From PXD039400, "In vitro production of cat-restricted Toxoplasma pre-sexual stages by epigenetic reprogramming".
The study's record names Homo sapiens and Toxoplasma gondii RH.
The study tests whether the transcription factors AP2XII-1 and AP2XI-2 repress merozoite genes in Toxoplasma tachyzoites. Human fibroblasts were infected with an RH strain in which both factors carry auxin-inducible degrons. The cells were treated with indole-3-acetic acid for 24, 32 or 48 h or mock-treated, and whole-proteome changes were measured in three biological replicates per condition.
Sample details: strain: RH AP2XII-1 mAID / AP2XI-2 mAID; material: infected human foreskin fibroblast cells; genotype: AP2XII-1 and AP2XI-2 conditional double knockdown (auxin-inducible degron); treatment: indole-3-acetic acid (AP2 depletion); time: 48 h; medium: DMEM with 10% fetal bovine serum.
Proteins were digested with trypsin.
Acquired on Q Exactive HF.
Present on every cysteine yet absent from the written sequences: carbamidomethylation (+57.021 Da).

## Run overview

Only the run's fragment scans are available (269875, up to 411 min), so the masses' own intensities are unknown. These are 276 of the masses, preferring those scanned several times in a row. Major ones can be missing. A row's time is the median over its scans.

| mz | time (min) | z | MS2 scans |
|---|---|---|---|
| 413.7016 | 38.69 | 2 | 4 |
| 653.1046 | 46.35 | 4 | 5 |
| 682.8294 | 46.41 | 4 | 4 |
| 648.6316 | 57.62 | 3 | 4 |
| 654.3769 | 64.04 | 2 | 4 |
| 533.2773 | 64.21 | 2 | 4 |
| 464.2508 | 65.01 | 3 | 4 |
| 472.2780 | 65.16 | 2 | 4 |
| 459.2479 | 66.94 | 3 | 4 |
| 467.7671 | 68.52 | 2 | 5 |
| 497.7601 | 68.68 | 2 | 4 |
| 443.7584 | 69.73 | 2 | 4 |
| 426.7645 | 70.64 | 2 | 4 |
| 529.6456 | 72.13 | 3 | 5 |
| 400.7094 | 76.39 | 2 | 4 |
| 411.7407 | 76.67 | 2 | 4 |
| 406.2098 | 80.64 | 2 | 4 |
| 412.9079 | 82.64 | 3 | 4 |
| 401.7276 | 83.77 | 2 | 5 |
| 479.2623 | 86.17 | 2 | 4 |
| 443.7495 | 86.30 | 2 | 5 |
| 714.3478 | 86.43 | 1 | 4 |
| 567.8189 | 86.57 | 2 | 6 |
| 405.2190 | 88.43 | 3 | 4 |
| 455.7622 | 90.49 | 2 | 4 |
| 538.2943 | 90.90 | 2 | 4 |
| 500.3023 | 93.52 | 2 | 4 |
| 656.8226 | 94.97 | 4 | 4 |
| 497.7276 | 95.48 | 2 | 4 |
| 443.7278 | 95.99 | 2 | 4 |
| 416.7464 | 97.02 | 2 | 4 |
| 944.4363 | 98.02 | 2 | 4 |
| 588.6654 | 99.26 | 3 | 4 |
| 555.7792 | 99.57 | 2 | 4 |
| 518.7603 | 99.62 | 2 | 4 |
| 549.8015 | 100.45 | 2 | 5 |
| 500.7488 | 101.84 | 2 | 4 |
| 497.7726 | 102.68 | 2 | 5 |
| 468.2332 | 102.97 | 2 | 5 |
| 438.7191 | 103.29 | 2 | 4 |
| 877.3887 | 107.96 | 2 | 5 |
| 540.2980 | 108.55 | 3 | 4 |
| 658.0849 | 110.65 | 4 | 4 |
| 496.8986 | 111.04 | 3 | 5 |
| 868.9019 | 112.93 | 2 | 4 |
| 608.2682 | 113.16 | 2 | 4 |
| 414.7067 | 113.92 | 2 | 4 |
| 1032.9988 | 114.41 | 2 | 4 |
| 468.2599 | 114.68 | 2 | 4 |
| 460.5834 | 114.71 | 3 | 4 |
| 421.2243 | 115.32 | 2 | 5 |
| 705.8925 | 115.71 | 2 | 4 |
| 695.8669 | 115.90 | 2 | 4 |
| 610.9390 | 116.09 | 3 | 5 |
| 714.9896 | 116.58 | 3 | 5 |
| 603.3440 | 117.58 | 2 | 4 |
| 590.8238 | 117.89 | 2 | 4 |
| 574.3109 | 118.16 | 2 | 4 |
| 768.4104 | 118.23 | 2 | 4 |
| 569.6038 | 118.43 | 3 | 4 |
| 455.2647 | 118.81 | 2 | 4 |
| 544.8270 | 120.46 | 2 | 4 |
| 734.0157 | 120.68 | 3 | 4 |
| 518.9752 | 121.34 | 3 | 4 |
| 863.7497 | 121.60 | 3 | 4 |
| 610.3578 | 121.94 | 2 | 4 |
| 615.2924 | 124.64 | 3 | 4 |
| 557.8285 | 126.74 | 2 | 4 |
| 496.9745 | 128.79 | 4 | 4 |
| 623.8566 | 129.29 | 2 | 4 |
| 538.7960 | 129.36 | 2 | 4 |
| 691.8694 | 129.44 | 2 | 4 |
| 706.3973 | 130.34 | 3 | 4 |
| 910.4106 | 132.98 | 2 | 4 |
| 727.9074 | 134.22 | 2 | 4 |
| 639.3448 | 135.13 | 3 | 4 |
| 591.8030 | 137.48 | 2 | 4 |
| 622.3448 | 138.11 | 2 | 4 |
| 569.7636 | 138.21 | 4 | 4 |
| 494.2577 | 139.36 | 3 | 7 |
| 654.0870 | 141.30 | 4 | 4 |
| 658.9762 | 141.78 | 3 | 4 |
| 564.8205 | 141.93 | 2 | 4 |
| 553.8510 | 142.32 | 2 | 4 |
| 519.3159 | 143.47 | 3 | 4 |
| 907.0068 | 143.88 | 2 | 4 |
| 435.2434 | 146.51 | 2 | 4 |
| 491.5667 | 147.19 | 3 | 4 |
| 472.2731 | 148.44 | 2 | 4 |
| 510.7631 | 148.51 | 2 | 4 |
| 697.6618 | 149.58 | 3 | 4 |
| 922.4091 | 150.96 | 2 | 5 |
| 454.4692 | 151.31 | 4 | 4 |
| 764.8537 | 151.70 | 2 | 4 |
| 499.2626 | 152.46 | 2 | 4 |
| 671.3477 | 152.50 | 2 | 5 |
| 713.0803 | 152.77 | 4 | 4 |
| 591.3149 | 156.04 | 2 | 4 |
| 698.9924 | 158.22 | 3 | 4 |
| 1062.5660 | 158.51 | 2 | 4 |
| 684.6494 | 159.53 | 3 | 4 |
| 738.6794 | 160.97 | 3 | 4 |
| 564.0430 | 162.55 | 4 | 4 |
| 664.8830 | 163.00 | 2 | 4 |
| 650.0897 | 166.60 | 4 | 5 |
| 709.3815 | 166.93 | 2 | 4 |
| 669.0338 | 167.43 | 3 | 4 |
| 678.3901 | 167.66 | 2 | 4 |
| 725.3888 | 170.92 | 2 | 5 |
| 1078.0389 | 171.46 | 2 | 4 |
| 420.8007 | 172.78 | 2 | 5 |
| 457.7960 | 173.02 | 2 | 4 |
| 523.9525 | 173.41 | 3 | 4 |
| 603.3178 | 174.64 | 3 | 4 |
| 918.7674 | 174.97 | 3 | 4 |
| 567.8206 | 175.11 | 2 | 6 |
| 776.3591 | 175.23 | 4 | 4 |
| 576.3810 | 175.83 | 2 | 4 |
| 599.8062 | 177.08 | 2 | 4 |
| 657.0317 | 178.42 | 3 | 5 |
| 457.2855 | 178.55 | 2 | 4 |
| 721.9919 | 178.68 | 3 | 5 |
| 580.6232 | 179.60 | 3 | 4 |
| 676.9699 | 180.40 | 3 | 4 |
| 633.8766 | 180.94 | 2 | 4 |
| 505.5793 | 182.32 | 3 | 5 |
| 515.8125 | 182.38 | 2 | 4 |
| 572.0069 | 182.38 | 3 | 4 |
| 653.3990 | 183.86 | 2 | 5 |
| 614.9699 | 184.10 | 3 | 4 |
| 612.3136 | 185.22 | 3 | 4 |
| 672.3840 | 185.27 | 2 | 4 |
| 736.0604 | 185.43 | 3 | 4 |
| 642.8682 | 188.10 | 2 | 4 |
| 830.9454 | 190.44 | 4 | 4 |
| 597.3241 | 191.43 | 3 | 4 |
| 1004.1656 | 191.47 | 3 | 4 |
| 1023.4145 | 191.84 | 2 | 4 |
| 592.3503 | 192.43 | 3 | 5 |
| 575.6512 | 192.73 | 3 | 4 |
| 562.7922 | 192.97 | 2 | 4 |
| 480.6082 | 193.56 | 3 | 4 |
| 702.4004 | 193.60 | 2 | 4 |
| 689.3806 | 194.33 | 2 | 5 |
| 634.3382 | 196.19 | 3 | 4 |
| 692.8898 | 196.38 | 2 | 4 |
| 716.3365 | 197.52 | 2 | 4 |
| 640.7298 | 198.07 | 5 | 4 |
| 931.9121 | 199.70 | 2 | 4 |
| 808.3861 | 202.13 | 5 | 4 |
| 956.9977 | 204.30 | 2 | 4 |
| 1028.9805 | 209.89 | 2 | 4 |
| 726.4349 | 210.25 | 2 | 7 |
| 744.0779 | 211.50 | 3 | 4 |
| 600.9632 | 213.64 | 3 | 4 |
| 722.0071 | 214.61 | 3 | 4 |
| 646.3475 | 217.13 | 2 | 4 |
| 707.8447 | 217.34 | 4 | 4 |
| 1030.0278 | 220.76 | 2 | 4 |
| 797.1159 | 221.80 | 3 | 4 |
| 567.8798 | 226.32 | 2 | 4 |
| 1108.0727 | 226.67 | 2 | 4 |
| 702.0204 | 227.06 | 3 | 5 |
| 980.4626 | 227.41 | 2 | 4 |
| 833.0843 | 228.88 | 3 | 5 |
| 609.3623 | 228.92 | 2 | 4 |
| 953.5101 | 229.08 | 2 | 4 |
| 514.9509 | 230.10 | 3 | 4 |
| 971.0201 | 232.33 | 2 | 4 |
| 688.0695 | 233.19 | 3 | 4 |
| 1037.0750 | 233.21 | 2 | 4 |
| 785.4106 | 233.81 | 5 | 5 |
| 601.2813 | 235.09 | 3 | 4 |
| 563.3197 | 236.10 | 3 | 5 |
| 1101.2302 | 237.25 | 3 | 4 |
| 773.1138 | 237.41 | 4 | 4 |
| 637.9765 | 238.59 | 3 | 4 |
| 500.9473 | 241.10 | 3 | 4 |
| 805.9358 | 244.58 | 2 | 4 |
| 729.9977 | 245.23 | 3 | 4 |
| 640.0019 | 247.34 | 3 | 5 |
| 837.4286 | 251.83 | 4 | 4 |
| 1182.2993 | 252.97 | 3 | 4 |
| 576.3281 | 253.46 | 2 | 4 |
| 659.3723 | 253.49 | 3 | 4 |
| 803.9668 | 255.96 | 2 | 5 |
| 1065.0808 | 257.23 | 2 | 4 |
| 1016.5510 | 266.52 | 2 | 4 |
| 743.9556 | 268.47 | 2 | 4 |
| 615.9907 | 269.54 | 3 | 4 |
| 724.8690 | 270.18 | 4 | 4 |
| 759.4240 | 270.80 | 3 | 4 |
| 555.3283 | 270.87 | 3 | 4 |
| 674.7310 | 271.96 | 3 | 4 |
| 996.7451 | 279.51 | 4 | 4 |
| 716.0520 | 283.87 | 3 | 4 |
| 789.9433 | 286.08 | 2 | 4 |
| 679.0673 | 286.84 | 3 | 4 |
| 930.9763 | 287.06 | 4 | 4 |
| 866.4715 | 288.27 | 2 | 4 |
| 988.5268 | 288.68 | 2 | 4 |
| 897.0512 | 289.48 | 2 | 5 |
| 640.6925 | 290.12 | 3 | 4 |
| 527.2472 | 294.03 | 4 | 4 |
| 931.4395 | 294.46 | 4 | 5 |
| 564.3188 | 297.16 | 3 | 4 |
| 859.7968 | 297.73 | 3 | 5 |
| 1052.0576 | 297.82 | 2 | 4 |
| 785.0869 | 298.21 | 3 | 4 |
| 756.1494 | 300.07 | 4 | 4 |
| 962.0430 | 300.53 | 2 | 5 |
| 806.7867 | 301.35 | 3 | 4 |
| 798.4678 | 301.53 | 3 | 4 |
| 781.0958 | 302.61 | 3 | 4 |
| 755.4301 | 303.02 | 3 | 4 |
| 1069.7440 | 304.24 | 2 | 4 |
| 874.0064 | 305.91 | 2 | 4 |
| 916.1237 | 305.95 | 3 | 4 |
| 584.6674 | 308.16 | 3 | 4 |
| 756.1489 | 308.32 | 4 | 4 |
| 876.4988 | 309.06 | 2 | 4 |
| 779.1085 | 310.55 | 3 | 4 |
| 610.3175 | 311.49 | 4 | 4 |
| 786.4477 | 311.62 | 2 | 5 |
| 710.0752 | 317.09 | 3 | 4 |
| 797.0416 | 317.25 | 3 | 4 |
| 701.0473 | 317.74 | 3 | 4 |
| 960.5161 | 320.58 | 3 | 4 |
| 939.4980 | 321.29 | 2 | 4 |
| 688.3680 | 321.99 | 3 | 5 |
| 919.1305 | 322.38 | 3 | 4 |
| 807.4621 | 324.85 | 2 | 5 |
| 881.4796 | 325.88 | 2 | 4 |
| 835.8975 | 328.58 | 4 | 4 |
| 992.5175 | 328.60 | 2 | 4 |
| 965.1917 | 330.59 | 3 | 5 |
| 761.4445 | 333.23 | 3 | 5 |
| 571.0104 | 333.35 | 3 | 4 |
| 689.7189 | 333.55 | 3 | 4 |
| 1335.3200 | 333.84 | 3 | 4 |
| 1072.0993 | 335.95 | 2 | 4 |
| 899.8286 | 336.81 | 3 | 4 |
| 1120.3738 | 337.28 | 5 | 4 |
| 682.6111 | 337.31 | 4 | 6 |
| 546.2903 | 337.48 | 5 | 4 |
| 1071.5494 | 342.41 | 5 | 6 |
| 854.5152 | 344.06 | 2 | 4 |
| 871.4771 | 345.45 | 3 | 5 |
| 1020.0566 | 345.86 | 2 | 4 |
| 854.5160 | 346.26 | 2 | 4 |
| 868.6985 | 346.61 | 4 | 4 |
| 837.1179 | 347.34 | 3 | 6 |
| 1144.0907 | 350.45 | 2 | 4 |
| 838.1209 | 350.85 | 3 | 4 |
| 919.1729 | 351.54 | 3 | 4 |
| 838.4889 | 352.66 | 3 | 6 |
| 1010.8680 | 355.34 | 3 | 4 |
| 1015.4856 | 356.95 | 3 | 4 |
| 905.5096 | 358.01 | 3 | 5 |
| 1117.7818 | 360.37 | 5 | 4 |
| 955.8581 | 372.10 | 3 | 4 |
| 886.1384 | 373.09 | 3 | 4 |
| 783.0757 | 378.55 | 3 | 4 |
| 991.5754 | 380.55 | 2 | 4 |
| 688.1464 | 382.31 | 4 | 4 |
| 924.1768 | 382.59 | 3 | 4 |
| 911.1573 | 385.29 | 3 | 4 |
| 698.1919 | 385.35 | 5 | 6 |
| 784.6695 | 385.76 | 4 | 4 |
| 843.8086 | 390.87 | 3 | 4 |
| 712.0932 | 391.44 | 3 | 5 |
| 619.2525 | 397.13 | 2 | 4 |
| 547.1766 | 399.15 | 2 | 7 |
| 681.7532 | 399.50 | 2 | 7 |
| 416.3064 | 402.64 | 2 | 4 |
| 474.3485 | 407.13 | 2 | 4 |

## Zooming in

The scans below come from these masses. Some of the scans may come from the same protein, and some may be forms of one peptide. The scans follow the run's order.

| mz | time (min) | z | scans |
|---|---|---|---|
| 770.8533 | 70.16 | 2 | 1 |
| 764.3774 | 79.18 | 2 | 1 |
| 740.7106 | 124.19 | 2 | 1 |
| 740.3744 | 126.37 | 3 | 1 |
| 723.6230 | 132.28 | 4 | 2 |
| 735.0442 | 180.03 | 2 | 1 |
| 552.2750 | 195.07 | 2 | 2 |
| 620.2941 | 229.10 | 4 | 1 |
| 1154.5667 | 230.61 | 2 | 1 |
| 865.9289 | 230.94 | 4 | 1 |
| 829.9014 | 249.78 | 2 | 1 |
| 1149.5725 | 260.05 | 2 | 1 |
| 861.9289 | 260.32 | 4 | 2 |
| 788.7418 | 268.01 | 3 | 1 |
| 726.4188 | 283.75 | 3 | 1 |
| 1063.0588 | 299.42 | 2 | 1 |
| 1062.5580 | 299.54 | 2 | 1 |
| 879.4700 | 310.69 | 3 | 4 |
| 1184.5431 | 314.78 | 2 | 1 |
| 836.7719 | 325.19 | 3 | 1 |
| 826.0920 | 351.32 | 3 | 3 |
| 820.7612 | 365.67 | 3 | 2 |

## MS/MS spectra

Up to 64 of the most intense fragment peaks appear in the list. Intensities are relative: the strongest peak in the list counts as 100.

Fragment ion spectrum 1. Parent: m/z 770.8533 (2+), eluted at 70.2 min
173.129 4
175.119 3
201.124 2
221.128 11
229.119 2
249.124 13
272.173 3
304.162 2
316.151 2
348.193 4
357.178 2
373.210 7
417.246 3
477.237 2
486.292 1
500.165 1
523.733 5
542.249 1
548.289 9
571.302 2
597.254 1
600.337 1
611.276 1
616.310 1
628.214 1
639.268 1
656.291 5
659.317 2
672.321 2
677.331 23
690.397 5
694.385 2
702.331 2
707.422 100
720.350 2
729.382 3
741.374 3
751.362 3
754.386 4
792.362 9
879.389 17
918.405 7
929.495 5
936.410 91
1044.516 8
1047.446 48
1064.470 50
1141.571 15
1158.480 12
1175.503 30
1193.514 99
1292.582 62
Ion assignments:
ion	m/z
y1 +R	175.12
y2 +E	304.16
y3 +L	417.25
y4 +M	548.29
y5 +E	677.33
y6 +D	792.36
y7 +S	879.39
y8 +G	936.41
y9 +Q	1064.47
y10 +E	1193.51
y11 +V	1292.58
b2 +TF	249.12
b3 +V	348.19
b4 +E	477.24
y5-H2O	659.32
y8-H2O	918.41
y9-NH3	1047.45
y9-H2O++	523.73
y10-H2O	1175.50
a2	221.13
int(VE-CO)	201.12
int(VE)	229.12
int(VEQ)	357.18
ID: TFVEQGSDEMLER
Certainty: 0.99
Protein: diphthine methyl ester synthase (BN1205_001910, B9PRB0, Toxoplasma gondii)

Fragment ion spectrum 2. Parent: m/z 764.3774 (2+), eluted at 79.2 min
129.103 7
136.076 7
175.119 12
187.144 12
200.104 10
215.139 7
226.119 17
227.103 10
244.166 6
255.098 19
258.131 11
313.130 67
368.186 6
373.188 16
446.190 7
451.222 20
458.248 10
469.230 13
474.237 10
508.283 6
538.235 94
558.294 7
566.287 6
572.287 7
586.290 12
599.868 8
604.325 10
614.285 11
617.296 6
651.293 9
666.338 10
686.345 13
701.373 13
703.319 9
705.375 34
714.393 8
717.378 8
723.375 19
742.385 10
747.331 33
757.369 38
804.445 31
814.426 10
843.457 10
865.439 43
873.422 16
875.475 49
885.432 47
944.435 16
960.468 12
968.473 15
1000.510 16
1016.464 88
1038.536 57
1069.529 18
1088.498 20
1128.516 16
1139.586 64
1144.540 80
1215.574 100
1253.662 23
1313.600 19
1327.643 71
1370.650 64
Ion assignments:
ion	m/z
y1 +R	175.12
y3 +PW	458.25
y4 +N	572.29
y5 +N	686.35
y6 +A	757.37
y7 +Q	885.43
y8 +M	1016.46
y9 +Q	1144.54
y10 +A	1215.57
b2 +AQ	200.10
ID: AQLAQMQANNPWR
Certainty: 0.99
Protein: RNA helicase (BN1205_074170, B9QB70, Toxoplasma gondii)

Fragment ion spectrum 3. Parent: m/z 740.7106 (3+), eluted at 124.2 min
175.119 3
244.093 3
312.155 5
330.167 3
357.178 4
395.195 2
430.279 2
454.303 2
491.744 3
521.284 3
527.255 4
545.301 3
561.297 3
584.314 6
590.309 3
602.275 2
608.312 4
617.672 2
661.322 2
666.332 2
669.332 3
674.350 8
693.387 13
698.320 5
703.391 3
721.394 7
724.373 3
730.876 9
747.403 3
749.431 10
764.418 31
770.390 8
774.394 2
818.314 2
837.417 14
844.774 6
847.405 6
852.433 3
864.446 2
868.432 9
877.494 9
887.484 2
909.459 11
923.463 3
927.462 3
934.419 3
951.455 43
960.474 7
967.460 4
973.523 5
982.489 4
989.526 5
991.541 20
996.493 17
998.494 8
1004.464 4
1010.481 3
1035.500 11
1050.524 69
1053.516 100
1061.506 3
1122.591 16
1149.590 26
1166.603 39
Ion assignments:
ion	m/z
y1 +R	175.12
y6	749.43
y7 +C	909.46
y8 +S	996.49
b5	521.28
b6 +S	608.31
b7 +I	721.39
b8 +M[Oxidation]	868.43
b9 +N	982.49
b9++	491.74
b10 +A	1053.52
b10++	527.26
b11 +I	1166.60
b6-H2O	590.31
b7-H2O	703.39
b10-H2O	1035.50
b11-NH3	1149.59
ID: VVHNASIM[Oxidation]NAIGSCGLQLYR selected as M+1
Certainty: 0.99
Protein: diphthine methyl ester synthase (BN1205_001910, B9PRB0, Toxoplasma gondii)

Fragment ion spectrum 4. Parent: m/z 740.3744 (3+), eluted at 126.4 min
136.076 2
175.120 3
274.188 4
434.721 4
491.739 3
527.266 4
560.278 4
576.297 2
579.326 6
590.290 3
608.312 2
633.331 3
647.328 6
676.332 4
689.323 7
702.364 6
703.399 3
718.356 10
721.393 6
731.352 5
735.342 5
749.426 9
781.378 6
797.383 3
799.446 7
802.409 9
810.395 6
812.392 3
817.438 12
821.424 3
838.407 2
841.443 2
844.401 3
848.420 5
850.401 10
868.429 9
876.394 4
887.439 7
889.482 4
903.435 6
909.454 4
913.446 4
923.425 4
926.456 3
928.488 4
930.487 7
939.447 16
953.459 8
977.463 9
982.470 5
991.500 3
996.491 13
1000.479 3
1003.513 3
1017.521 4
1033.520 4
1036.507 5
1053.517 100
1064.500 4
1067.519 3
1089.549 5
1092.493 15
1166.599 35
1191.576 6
Ion assignments:
ion	m/z
y1 +R	175.12
y4 +QLY	579.33
y6 +GL	749.43
y7 +C	909.45
y8 +S	996.49
y12++	676.33
b6	608.31
b7 +I	721.39
b8 +M[Oxidation]	868.43
b8++	434.72
b9 +N	982.47
b9++	491.74
b10 +A	1053.52
b10++	527.27
b11 +I	1166.60
y14-H2O++	797.38
b6-H2O	590.29
b16-NH3++	812.39
b17-NH3++	876.39
Y immonium	136.08
ID: VVHNASIM[Oxidation]NAIGSCGLQLYR
Certainty: 0.99
Protein: diphthine methyl ester synthase (BN1205_001910, B9PRB0, Toxoplasma gondii)

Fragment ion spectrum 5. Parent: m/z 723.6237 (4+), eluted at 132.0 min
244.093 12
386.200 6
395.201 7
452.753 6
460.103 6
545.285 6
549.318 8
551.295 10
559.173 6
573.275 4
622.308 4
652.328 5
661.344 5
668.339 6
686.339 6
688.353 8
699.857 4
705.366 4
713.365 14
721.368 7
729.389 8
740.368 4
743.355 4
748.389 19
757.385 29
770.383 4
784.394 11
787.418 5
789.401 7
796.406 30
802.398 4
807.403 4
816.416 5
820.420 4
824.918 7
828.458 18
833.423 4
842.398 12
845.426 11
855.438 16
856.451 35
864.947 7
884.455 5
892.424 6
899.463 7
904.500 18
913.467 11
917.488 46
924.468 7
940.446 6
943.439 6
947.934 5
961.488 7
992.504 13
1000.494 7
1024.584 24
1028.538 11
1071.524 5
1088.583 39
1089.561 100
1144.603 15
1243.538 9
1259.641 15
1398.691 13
Ion assignments:
ion	m/z
y7	713.37
y8 +A	784.39
y9 +A	855.44
y10 +H	992.50
y11 +P	1089.56
y11++	545.29
y16++	816.42
y17++ +P	864.95
b5	551.30
b6 +H	688.35
b7 +T	789.40
b7++	395.20
y17-NH3++	856.45
b7-H2O++	386.20
b10-H2O++	573.28
b11-NH3++	622.31
ID: HSVNLHTICTPLTTQVPHAAGAGYAFK
Certainty: 0.90
Protein: 2-oxoisovalerate dehydrogenase subunit alpha (TGVEG_239490, A0A125YLZ8, Toxoplasma gondii)

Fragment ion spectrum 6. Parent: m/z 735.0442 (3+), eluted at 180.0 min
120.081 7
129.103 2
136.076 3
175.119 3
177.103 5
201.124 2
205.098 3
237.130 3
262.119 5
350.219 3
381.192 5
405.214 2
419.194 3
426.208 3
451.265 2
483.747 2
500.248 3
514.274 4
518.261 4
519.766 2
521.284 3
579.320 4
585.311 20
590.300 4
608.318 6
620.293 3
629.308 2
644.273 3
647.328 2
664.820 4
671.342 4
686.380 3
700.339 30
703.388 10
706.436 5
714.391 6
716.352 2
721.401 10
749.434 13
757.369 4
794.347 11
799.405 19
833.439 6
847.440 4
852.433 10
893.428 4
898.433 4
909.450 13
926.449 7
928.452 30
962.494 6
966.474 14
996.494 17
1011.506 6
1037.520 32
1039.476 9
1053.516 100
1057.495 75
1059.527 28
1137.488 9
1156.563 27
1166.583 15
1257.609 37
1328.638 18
Against scan 4, the neutral mass is about 15.99 Da lighter. Shared peaks include that scan's b6, b7, y1, y4, y6, y7 and y8. Moved by the same mass, divided by the ion's charge: that scan's b8 to 852.43, b9 to 966.47, b9++ to 483.75, b10 to 1037.52.
Ion assignments:
ion	m/z
y1 +R	175.12
y3 +LY	451.27
y4 +Q	579.32
y6 +GL	749.43
y7 +C	909.45
y8 +S	996.49
y9 +G	1053.52
y10 +I	1166.58
b5	521.28
b6 +S	608.32
b7 +I	721.40
b8 +M	852.43
b9 +N	966.47
b9++	483.75
b10 +A	1037.52
y9-H2O++	518.26
b6-H2O	590.30
b7-H2O	703.39
int(QLY)	405.21
Y immonium	136.08
ID: VVHNASIMNAIGSCGLQLYR
Certainty: 0.99
Protein: diphthine methyl ester synthase (BN1205_001910, B9PRB0, Toxoplasma gondii)

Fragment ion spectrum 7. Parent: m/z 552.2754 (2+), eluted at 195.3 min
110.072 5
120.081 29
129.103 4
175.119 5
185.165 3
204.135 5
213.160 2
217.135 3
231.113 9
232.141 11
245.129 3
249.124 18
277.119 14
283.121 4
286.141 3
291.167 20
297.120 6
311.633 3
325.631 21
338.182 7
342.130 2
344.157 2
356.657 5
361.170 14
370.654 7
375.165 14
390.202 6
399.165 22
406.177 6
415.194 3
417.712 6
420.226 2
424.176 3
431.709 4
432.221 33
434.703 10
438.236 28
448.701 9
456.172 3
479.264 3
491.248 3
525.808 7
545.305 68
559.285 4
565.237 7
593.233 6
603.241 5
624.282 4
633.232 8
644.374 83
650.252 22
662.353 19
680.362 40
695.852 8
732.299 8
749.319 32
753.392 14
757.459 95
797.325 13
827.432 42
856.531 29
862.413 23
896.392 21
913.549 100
Ion assignments:
ion	m/z
y2 +GK	204.14
y3 +S	291.17
y4 +F	438.24
y6 +EL	680.36
y7 +F	827.43
b2 +EF	277.12
y1-H2O	129.10
y4-H2O	420.23
y6-H2O	662.35
b3-H2O	406.18
a2	249.12
int(FEL)	390.20
F immonium	120.08
ID: EFFELFSGK
Certainty: 0.99
Protein: diphthine methyl ester synthase (BN1205_001910, B9PRB0, Toxoplasma gondii)

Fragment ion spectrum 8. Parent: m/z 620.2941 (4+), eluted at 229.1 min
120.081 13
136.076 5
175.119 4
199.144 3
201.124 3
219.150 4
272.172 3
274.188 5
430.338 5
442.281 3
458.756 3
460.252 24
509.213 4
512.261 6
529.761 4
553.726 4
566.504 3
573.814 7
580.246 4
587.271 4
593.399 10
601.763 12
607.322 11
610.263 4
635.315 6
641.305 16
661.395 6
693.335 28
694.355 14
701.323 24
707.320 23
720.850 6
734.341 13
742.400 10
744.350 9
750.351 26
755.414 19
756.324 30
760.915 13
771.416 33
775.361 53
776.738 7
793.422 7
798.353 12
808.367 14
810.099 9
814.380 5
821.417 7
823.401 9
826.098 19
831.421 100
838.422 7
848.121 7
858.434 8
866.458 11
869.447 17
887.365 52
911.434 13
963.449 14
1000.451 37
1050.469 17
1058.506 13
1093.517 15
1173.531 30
Ion assignments:
ion	m/z
y1 +R	175.12
y4 +AHE	512.26
y5 +E	641.31
y6 +D	756.32
y7 +M	887.37
y8 +I	1000.45
Y immonium	136.08
ID: ESLSDADLDKYAAVIMDEAHER
Certainty: 0.90
Protein: RNA helicase (BN1205_074170, B9QB70, Toxoplasma gondii)

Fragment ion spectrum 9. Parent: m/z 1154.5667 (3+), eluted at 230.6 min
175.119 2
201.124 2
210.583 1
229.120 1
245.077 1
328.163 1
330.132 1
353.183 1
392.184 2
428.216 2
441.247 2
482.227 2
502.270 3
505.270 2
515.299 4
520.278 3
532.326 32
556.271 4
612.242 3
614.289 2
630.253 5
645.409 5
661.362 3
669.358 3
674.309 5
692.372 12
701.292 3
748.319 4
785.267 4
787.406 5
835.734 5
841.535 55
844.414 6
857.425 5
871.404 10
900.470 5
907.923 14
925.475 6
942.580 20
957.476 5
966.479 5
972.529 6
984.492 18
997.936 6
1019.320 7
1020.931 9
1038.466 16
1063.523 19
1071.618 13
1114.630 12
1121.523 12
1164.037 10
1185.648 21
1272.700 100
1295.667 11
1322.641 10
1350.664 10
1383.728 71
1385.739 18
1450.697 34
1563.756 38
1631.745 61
Ion assignments:
ion	m/z
y1 +R	175.12
y4 +PIF	532.33
y5 +I	645.41
y7 +PV	841.54
y8 +T	942.58
y9 +E	1071.62
y10 +N	1185.65
y11 +S	1272.70
y22++	1295.67
b3 +EEA	330.13
b5 +YH	630.25
b6 +A	701.29
b8 +GL	871.40
b9 +I	984.49
b10 +H	1121.52
b12 +TQ	1350.66
b16++	907.92
b18++ +M[Oxidation]N	1038.47
y4-NH3	515.30
b5-H2O	612.24
b9-H2O	966.48
int(IS)	201.12
ID: EEAYHAGLIHTQFTTDM[Oxidation]NISNETPVIPIFR selected as M+1
Certainty: 0.98
Protein: 2-oxoisovalerate dehydrogenase subunit alpha (TGVEG_239490, A0A125YLZ8, Toxoplasma gondii)

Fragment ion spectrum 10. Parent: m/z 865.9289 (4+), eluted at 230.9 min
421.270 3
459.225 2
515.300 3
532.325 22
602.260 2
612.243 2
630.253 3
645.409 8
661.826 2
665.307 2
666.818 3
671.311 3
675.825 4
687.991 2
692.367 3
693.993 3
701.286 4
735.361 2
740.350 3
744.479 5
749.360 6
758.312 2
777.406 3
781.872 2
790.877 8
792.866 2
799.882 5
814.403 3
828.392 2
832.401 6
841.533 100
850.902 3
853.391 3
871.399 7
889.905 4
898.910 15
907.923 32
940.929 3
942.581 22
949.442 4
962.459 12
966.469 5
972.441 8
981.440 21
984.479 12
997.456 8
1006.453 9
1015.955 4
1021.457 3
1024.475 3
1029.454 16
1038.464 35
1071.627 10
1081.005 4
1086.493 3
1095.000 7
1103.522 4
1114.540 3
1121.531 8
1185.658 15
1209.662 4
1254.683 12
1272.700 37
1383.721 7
Ion assignments:
ion	m/z
y4	532.33
y5 +I	645.41
y6 +V	744.48
y7 +P	841.53
y7++	421.27
y8 +T	942.58
y9 +E	1071.63
y10 +N	1185.66
y11 +S	1272.70
b5	630.25
b6 +A	701.29
b7 +G	758.31
b8 +L	871.40
b9 +I	984.48
b10 +H	1121.53
b12++ +TQ	675.83
b13++ +F	749.36
b14++ +T	799.88
b16++ +TD	907.92
b17++ +M[Oxidation]	981.44
b18++ +N	1038.46
b19++ +I	1095.00
y4-NH3	515.30
y11-H2O	1254.68
b5-H2O	612.24
b8-H2O	853.39
b9-H2O	966.47
b10-H2O	1103.52
b12-H2O++	666.82
b13-H2O++	740.35
b14-H2O++	790.88
b16-H2O++	898.91
b17-H2O++	972.44
b18-H2O++	1029.45
b19-NH3++	1086.49
a5	602.26
ID: EEAYHAGLIHTQFTTDM[Oxidation]NISNETPVIPIFR
Certainty: 0.99
Protein: 2-oxoisovalerate dehydrogenase subunit alpha (TGVEG_239490, A0A125YLZ8, Toxoplasma gondii)

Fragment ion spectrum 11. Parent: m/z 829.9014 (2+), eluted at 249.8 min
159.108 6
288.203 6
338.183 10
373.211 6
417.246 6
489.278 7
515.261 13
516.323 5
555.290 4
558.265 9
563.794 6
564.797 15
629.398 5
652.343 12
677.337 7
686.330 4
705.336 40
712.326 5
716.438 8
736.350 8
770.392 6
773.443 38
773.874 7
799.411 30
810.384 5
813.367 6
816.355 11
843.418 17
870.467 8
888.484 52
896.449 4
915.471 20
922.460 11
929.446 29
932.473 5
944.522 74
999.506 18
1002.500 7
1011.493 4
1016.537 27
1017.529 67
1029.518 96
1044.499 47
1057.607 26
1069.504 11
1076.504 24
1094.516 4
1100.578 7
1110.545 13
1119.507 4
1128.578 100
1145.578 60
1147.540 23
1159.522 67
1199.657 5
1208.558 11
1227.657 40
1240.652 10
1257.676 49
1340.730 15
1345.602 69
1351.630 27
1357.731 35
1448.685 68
Ion assignments:
ion	m/z
y4	489.28
y5 +Y	652.34
y6 +F	799.41
y8 +NM	1044.50
y9 +D	1159.52
y10 +W	1345.60
b6-NH3	712.33
ID: LSIWDNMFYSVQR
Certainty: 0.90
Protein: 2-oxoisovalerate dehydrogenase subunit alpha (TGVEG_239490, A0A125YLZ8, Toxoplasma gondii)
Further peaks fit a co-eluting peptide: SVYAHFPINVVIQENGSLVEIR (3+, m/z 828.78): y2 288.20, y3 417.25, b5 558.27, y5 629.40, b6 705.34, b8 915.47, y9 1016.54, b9 1029.52, b10 1128.58, b11 1227.66, y11 1257.68, b12 1340.73

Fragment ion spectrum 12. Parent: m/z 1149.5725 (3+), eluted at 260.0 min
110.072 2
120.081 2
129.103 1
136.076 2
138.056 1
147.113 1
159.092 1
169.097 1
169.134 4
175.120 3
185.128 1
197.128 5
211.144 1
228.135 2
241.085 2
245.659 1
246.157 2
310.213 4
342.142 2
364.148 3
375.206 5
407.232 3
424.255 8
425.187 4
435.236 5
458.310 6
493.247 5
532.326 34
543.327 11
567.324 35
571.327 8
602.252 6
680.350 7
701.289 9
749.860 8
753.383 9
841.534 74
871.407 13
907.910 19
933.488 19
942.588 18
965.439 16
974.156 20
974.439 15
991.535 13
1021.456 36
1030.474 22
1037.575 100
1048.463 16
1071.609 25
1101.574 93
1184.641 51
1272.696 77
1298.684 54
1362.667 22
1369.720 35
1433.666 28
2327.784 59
Ion assignments:
ion	m/z
y1 +R	175.12
y4 +PIF	532.33
y7 +PVI	841.53
y8 +T	942.59
y9 +E	1071.61
y11 +SN	1272.70
b6	701.29
b8 +GL	871.41
b16++	907.91
b18++ +MN	1030.47
b2-H2O	241.09
b6-H2O++	342.14
b18-H2O++	1021.46
int(PVI)	310.21
H immonium	110.07
F immonium	120.08
Y immonium	136.08
ID: EEAYHAGLIHTQFTTDMNISNETPVIPIFR selected as M+2
Certainty: 0.90
Protein: 2-oxoisovalerate dehydrogenase subunit alpha (TGVEG_239490, A0A125YLZ8, Toxoplasma gondii)

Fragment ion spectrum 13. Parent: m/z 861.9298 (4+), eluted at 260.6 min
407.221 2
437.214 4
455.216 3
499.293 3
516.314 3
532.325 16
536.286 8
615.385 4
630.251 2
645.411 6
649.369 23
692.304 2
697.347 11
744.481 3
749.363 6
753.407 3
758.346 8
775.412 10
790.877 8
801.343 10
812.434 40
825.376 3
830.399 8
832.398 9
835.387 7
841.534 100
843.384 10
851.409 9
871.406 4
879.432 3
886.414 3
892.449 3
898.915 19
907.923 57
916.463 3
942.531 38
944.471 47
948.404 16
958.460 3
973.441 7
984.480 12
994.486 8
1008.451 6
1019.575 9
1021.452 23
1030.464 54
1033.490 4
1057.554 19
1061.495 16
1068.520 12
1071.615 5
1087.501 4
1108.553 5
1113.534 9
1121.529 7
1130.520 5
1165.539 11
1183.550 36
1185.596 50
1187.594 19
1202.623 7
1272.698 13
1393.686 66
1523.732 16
Against scan 10, the neutral mass is about 16.00 Da lighter. Recurring here: that scan's b13++, b16++, y4, y5, y6, y7, y9 and y11. Shifted by that mass, divided by the ion's charge: that scan's b17++ to 973.44, b18++ to 1030.46.
Ion assignments:
ion	m/z
y4	532.33
y5 +I	645.41
y6 +V	744.48
y7 +P	841.53
y9 +ET	1071.62
y11 +SN	1272.70
b5	630.25
b8 +AGL	871.41
b9 +I	984.48
b10 +H	1121.53
b13++ +TQF	749.36
b16++ +TTD	907.92
b17++ +M	973.44
b18++ +N	1030.46
b20++ +IS	1130.52
b14-H2O++	790.88
b16-H2O++	898.92
b18-H2O++	1021.45
ID: EEAYHAGLIHTQFTTDMNISNETPVIPIFR
Certainty: 0.99
Protein: 2-oxoisovalerate dehydrogenase subunit alpha (TGVEG_239490, A0A125YLZ8, Toxoplasma gondii)

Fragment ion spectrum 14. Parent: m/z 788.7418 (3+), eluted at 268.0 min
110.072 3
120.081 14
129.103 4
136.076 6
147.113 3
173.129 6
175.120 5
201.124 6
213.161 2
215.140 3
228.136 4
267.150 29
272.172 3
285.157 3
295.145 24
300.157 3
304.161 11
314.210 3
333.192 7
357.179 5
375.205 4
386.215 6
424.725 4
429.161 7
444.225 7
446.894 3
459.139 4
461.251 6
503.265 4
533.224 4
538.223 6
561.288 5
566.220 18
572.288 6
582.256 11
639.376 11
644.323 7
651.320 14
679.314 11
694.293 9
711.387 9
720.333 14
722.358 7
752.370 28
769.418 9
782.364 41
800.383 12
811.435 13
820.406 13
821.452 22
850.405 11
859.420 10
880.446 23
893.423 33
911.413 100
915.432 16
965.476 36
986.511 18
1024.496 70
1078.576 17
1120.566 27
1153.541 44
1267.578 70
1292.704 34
Ion assignments:
ion	m/z
y1 +K	147.11
y2 +W	333.19
y3 +Q	461.25
y5 +YQ	752.37
y7 +NV	965.48
y8 +L	1078.58
y10 +TL	1292.70
b2 +FF	295.15
y1-H2O	129.10
y3-NH3	444.23
y4-NH3	572.29
a2	267.15
int(PESD)	429.16
int(PESDH)	566.22
H immonium	110.07
F immonium	120.08
Y immonium	136.08
ID: FFVPESDHLTLLNVYQQWK
Certainty: 0.90
Protein: RNA helicase (BN1205_074170, B9QB70, Toxoplasma gondii)

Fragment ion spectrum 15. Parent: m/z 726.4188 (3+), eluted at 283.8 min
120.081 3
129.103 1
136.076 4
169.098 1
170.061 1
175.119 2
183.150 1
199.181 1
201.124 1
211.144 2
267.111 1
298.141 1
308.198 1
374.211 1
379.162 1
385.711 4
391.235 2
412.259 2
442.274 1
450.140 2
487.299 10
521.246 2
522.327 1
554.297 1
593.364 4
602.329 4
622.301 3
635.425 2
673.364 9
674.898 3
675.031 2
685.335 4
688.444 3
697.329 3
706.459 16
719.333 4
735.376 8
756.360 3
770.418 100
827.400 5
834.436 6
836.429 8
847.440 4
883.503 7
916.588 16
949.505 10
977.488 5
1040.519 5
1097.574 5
Ion assignments:
ion	m/z
y1 +R	175.12
y3 +QA	374.21
y4 +L	487.30
y5 +D	602.33
y6 +A	673.36
y7 +P	770.42
y7++	385.71
y8 +L	883.50
b2 +AP	169.10
b6	593.36
b9 +LPI	916.59
b7-H2O	688.44
int(PL-CO)	183.15
int(PL)	211.14
int(PPL)	308.20
int(YSQ)	379.16
int(PPLTI)	522.33
Y immonium	136.08
ID: APPLTILPIYSQLPADLQAR
Certainty: 0.99
Protein: RNA helicase (BN1205_074170, B9QB70, Toxoplasma gondii)

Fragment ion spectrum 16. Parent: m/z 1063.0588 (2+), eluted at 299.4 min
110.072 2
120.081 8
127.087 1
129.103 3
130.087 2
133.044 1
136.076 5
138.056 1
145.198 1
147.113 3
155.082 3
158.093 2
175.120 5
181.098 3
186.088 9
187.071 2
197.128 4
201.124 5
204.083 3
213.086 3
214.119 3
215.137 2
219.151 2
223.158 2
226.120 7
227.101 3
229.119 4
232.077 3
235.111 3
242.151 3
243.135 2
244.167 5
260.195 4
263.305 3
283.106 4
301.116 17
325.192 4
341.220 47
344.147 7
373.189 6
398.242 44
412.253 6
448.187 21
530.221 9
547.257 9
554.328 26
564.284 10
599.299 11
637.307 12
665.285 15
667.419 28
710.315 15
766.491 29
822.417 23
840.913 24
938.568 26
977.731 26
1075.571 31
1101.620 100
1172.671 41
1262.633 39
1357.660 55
Ion assignments:
ion	m/z
y1 +K	147.11
y2 +P	244.17
y3 +P	341.22
y4 +G	398.24
y6 +GV	554.33
y7 +L	667.42
y8 +V	766.49
y10 +TA	938.57
y11 +Y	1101.62
y12 +A	1172.67
b2 +NA	186.09
b3 +D	301.12
b4 +F	448.19
b5 +V	547.26
b6 +Y	710.32
y1-H2O	129.10
y1-NH3	130.09
b3-H2O	283.11
b5-NH3	530.22
a2	158.09
int(GP-CO)	127.09
int(GP)	155.08
int(AD)	187.07
int(GVG)	214.12
int(AY)	235.11
int(LE)	243.14
F immonium	120.08
Y immonium	136.08
ID: NADFVYLEAYTAVLGVGPPK selected as M+1
Certainty: 0.99
Protein: diphthine methyl ester synthase (BN1205_001910, B9PRB0, Toxoplasma gondii)

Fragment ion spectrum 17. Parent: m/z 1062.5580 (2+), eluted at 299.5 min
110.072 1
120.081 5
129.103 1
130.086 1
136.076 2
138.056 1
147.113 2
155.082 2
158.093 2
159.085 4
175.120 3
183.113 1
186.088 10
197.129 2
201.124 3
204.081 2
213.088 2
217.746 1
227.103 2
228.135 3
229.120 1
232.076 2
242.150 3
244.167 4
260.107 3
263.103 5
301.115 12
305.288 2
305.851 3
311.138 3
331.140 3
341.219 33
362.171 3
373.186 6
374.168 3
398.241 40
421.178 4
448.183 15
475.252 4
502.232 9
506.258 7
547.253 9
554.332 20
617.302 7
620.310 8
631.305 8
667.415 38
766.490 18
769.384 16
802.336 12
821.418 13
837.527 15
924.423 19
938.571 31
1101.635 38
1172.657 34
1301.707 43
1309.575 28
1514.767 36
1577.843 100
Ion assignments:
ion	m/z
y1 +K	147.11
y2 +P	244.17
y3 +P	341.22
y4 +G	398.24
y6 +GV	554.33
y7 +L	667.42
y8 +V	766.49
y9 +A	837.53
y10 +T	938.57
y11 +Y	1101.64
y13 +EA	1301.71
b2 +NA	186.09
b3 +D	301.12
b4 +F	448.18
b5 +V	547.25
y1-H2O	129.10
y1-NH3	130.09
a2	158.09
int(GP)	155.08
int(DF)	263.10
int(DFV)	362.17
F immonium	120.08
Y immonium	136.08
ID: NADFVYLEAYTAVLGVGPPK
Certainty: 0.99
Protein: diphthine methyl ester synthase (BN1205_001910, B9PRB0, Toxoplasma gondii)

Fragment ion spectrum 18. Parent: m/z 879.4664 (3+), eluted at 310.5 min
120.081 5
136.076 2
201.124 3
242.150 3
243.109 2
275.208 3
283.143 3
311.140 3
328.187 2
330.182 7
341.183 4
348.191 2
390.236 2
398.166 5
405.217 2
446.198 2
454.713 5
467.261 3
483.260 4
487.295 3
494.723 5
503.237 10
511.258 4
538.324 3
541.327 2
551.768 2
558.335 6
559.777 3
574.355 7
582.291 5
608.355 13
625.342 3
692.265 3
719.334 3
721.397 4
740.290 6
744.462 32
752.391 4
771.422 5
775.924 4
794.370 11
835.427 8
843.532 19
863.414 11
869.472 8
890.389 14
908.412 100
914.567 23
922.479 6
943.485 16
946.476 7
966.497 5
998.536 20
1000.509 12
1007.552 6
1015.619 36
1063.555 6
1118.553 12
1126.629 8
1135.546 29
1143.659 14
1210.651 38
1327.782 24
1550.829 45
Ion assignments:
ion	m/z
y2 +KK	275.21
y3 +D	390.24
y5 +AL	574.36
y7 +GL	744.46
y8 +V	843.53
y9 +A	914.57
y10 +T	1015.62
y11 +Q	1143.66
y13 +AL	1327.78
b2 +IS	201.12
b3 +F	348.19
b4 +Y	511.26
b6 +IQ	752.39
y11-NH3	1126.63
y19-NH3++	998.54
b3-H2O	330.18
a4	483.26
int(GLA)	242.15
F immonium	120.08
Y immonium	136.08
ID: ISFYIQNQGEEALQTAVGLALDKK
Certainty: 0.90
Protein: 2-oxoisovalerate dehydrogenase subunit alpha (TGVEG_239490, A0A125YLZ8, Toxoplasma gondii)

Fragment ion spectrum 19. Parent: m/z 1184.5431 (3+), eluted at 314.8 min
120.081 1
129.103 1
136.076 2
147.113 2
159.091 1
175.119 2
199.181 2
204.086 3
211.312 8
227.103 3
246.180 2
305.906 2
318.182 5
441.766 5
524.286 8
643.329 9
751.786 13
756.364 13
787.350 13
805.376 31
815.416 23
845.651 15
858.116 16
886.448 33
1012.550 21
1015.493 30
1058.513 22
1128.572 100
Ion assignments:
ion	m/z
y1 +K	147.11
y2 +V	246.18
y4 +FM	524.29
y6 +YQ	815.42
y7 +A	886.45
y8 +E	1015.49
y9 +L	1128.57
b7	805.38
y1-H2O	129.10
b7-H2O	787.35
a2	199.18
F immonium	120.08
Y immonium	136.08
W immonium	159.09
ID: ILDYDGQIADGWQCPMTNDEVLEAYQFMVK selected as M+2
Certainty: 0.80
Lower-ranked matches: ILDYDGQIADGWQCPMTN[Deamidated]DEVLEAYQFMVK selected as M+1 (0.05)
Protein: 2-oxoisovalerate dehydrogenase subunit alpha (TGVEG_239490, A0A125YLZ8, Toxoplasma gondii)

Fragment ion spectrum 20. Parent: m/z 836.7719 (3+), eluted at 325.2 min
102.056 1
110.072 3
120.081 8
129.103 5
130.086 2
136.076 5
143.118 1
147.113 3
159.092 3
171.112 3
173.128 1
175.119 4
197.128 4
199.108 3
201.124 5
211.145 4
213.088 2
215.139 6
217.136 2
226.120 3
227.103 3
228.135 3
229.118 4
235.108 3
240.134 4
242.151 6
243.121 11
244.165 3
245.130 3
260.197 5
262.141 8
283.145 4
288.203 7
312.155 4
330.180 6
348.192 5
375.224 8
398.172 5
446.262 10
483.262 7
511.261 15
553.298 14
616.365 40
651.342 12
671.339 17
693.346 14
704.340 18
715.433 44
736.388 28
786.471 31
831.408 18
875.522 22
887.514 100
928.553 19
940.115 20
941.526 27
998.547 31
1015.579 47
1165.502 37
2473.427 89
Against scan 18, the neutral mass is about 128.08 Da lighter. Shared peaks include that scan's b2, b3 and b4. Shifted by that mass: scan 18's y5 to 446.26 (y4 here), y7 to 616.37 (y6 here), y8 to 715.43 (y7 here), y9 to 786.47 (y8 here), y11 to 1015.58 (y10 here).
Ion assignments:
ion	m/z
y1 +K	147.11
y2 +D	262.14
y3 +L	375.22
y4 +A	446.26
y6 +GL	616.37
y7 +V	715.43
y8 +A	786.47
y9 +T	887.51
y10 +Q	1015.58
b2 +IS	201.12
b3 +F	348.19
b4 +Y	511.26
y1-H2O	129.10
y1-NH3	130.09
y10-NH3	998.55
b3-H2O	330.18
a2	173.13
a4	483.26
int(AV-CO)	143.12
int(AV)	171.11
int(AVG)	228.14
int(LD)	229.12
int(SF)	235.11
int(IQ)	242.15
int(SFY)	398.17
E immonium	102.06
F immonium	120.08
Y immonium	136.08
ID: ISFYIQNQGEEALQTAVGLALDK
Certainty: 0.99
Protein: 2-oxoisovalerate dehydrogenase subunit alpha (TGVEG_239490, A0A125YLZ8, Toxoplasma gondii)

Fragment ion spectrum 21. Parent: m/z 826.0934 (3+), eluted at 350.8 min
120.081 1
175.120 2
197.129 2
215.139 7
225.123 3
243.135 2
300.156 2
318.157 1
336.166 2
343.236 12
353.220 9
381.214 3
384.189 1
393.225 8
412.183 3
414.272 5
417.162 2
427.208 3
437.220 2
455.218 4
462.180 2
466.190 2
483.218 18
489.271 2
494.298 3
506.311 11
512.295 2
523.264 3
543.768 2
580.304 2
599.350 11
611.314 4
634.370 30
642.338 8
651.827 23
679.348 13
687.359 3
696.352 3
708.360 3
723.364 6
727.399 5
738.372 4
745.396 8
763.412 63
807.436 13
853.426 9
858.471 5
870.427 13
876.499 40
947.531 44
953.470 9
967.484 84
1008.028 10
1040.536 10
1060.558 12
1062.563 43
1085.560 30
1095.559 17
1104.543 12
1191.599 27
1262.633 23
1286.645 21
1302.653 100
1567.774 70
Ion assignments:
ion	m/z
y1 +R	175.12
y3 +FA	393.23
y4 +L	506.31
y5 +Q	634.37
y6 +E	763.41
y7 +L	876.50
y8 +A	947.53
y9 +D	1062.56
y10 +E	1191.60
y11 +A	1262.63
y14 +GFT	1567.77
b2 +EL	243.14
b3 +G	300.16
y6-H2O	745.40
y9-NH3++	523.26
b2-H2O	225.12
b4-H2O	381.21
b5-H2O	494.30
b10-H2O	1095.56
a2	215.14
int(TAED)	417.16
F immonium	120.08
ID: ELGVLM[Oxidation]LHGFTAEDALEQLFAR
Certainty: 0.99
Protein: 2-oxoisovalerate dehydrogenase subunit alpha (TGVEG_239490, A0A125YLZ8, Toxoplasma gondii)
Further peaks fit a co-eluting peptide: GPNWIVEDFLPTHPFFVNMGR (3+, m/z 825.08): y6 723.36, y7 870.43, y8 967.48, y9 1104.54, y11 1302.65

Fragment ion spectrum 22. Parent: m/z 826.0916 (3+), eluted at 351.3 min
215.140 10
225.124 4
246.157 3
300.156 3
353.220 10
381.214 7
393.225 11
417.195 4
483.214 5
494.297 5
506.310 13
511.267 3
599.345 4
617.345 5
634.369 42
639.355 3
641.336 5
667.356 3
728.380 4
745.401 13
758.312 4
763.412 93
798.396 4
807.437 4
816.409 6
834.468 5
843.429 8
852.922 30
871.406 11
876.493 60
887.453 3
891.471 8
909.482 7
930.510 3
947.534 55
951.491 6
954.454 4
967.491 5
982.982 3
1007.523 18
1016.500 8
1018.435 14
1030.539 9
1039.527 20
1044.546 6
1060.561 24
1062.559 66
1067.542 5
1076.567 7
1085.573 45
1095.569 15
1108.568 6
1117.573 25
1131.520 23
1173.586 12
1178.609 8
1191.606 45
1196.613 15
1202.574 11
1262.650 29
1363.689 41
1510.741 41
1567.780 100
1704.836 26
Same precursor as scan 21. Shared peaks include scan 21's y5, y6, y7, y8, y9, y10, y11 and y14.
Ion assignments:
ion	m/z
y2 +AR	246.16
y3 +F	393.23
y4 +L	506.31
y5 +Q	634.37
y6 +E	763.41
y7 +L	876.49
y8 +A	947.53
y9 +D	1062.56
y10 +E	1191.61
y11 +A	1262.65
y12 +T	1363.69
y14 +GF	1567.78
y15 +H	1704.84
y15++	852.92
y17++ +M[Oxidation]L	982.98
y18++ +L	1039.53
y20++ +GV	1117.57
b3 +ELG	300.16
b8	909.48
y5-NH3	617.35
y6-H2O	745.40
y8-NH3	930.51
y9-H2O	1044.55
y10-H2O	1173.59
y18-CH4SO++	1007.52
y20-CH4SO++	1085.57
y20-H2O++	1108.57
b2-H2O	225.12
b4-H2O	381.21
b5-H2O	494.30
b6-H2O	641.34
b8-H2O	891.47
b10-H2O	1095.57
b11-H2O	1196.61
a2	215.14
int(LM[Oxidation]LH)	511.27
ID: ELGVLM[Oxidation]LHGFTAEDALEQLFAR
Certainty: 0.99
Protein: 2-oxoisovalerate dehydrogenase subunit alpha (TGVEG_239490, A0A125YLZ8, Toxoplasma gondii)

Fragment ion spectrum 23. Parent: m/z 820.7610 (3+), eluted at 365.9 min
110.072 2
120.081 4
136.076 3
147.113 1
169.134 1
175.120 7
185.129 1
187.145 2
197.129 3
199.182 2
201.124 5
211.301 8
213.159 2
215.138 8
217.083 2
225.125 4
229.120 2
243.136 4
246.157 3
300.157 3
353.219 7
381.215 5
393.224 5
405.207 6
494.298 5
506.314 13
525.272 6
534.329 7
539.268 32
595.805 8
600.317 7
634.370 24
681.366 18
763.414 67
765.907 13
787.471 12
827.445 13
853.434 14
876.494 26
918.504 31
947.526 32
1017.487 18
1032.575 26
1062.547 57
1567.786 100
Compared with scan 22, this peptide measures about 15.99 Da lighter. The peaks in common include scan 22's y3, y4, y5, y6, y7, y8, y9 and y14.
Ion assignments:
ion	m/z
y1 +R	175.12
y2 +A	246.16
y3 +F	393.22
y4 +L	506.31
y5 +Q	634.37
y6 +E	763.41
y7 +L	876.49
y8 +A	947.53
y9 +D	1062.55
y14	1567.79
b2 +EL	243.14
b3 +G	300.16
b2-H2O	225.13
b4-H2O	381.22
b5-H2O	494.30
a2	215.14
int(AL)	185.13
int(VL)	213.16
H immonium	110.07
F immonium	120.08
ID: ELGVLMLHGFTAEDALEQLFAR
Certainty: 0.99
Protein: 2-oxoisovalerate dehydrogenase subunit alpha (TGVEG_239490, A0A125YLZ8, Toxoplasma gondii)

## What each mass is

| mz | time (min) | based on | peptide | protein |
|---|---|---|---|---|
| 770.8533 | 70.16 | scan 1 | TFVEQGSDEMLER | diphthine methyl ester synthase (B9PRB0) |
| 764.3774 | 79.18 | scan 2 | AQLAQMQANNPWR | RNA helicase (B9QB70) |
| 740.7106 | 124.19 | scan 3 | VVHNASIM[Oxidation]NAIGSCGLQLYR selected as M+1 | diphthine methyl ester synthase (B9PRB0) |
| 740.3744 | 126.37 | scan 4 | VVHNASIM[Oxidation]NAIGSCGLQLYR | diphthine methyl ester synthase (B9PRB0) |
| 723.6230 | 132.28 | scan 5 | HSVNLHTICTPLTTQVPHAAGAGYAFK | 2-oxoisovalerate dehydrogenase subunit alpha (A0A125YLZ8) |
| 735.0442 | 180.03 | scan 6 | VVHNASIMNAIGSCGLQLYR | diphthine methyl ester synthase (B9PRB0) |
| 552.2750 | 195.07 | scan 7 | EFFELFSGK | diphthine methyl ester synthase (B9PRB0) |
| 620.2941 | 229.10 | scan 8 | ESLSDADLDKYAAVIMDEAHER | RNA helicase (B9QB70) |
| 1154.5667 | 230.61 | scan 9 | EEAYHAGLIHTQFTTDM[Oxidation]NISNETPVIPIFR selected as M+1 | 2-oxoisovalerate dehydrogenase subunit alpha (A0A125YLZ8) |
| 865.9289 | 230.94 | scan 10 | EEAYHAGLIHTQFTTDM[Oxidation]NISNETPVIPIFR | 2-oxoisovalerate dehydrogenase subunit alpha (A0A125YLZ8) |
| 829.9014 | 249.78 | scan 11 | LSIWDNMFYSVQR | 2-oxoisovalerate dehydrogenase subunit alpha (A0A125YLZ8) |
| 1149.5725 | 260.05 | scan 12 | EEAYHAGLIHTQFTTDMNISNETPVIPIFR selected as M+2 | 2-oxoisovalerate dehydrogenase subunit alpha (A0A125YLZ8) |
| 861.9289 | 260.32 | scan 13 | EEAYHAGLIHTQFTTDMNISNETPVIPIFR | 2-oxoisovalerate dehydrogenase subunit alpha (A0A125YLZ8) |
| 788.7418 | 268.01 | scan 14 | FFVPESDHLTLLNVYQQWK | RNA helicase (B9QB70) |
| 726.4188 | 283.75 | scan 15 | APPLTILPIYSQLPADLQAR | RNA helicase (B9QB70) |
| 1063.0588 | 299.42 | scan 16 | NADFVYLEAYTAVLGVGPPK selected as M+1 | diphthine methyl ester synthase (B9PRB0) |
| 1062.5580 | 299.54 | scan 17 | NADFVYLEAYTAVLGVGPPK | diphthine methyl ester synthase (B9PRB0) |
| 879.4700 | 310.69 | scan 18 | ISFYIQNQGEEALQTAVGLALDKK | 2-oxoisovalerate dehydrogenase subunit alpha (A0A125YLZ8) |
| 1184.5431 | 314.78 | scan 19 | ILDYDGQIADGWQCPMTNDEVLEAYQFMVK selected as M+2 (uncertain) | 2-oxoisovalerate dehydrogenase subunit alpha (A0A125YLZ8) |
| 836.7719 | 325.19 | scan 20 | ISFYIQNQGEEALQTAVGLALDK | 2-oxoisovalerate dehydrogenase subunit alpha (A0A125YLZ8) |
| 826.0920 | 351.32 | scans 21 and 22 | ELGVLM[Oxidation]LHGFTAEDALEQLFAR | 2-oxoisovalerate dehydrogenase subunit alpha (A0A125YLZ8) |
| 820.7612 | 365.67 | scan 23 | ELGVLMLHGFTAEDALEQLFAR | 2-oxoisovalerate dehydrogenase subunit alpha (A0A125YLZ8) |

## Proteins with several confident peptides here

- Scans 1, 3, 4, 6, 7, 16 and 17: 4 peptides of diphthine methyl ester synthase (BN1205_001910, B9PRB0, Toxoplasma gondii). These scans cover residues 26-45, 60-72, 108-127 and 262-270 of its 275 residues.
- Scans 2, 8, 14 and 15: 4 peptides of RNA helicase (BN1205_074170, B9QB70, Toxoplasma gondii). These scans cover residues 411-423, 627-648, 825-844 and 1054-1072 of its 1277 residues.
- Scans 5, 9, 10, 11, 12, 13, 18, 19, 20, 21, 22 and 23: 7 peptides of 2-oxoisovalerate dehydrogenase subunit alpha (TGVEG_239490, A0A125YLZ8, Toxoplasma gondii). These scans cover residues 174-246, 250-273, 282-303 and 320-346 of its 571 residues.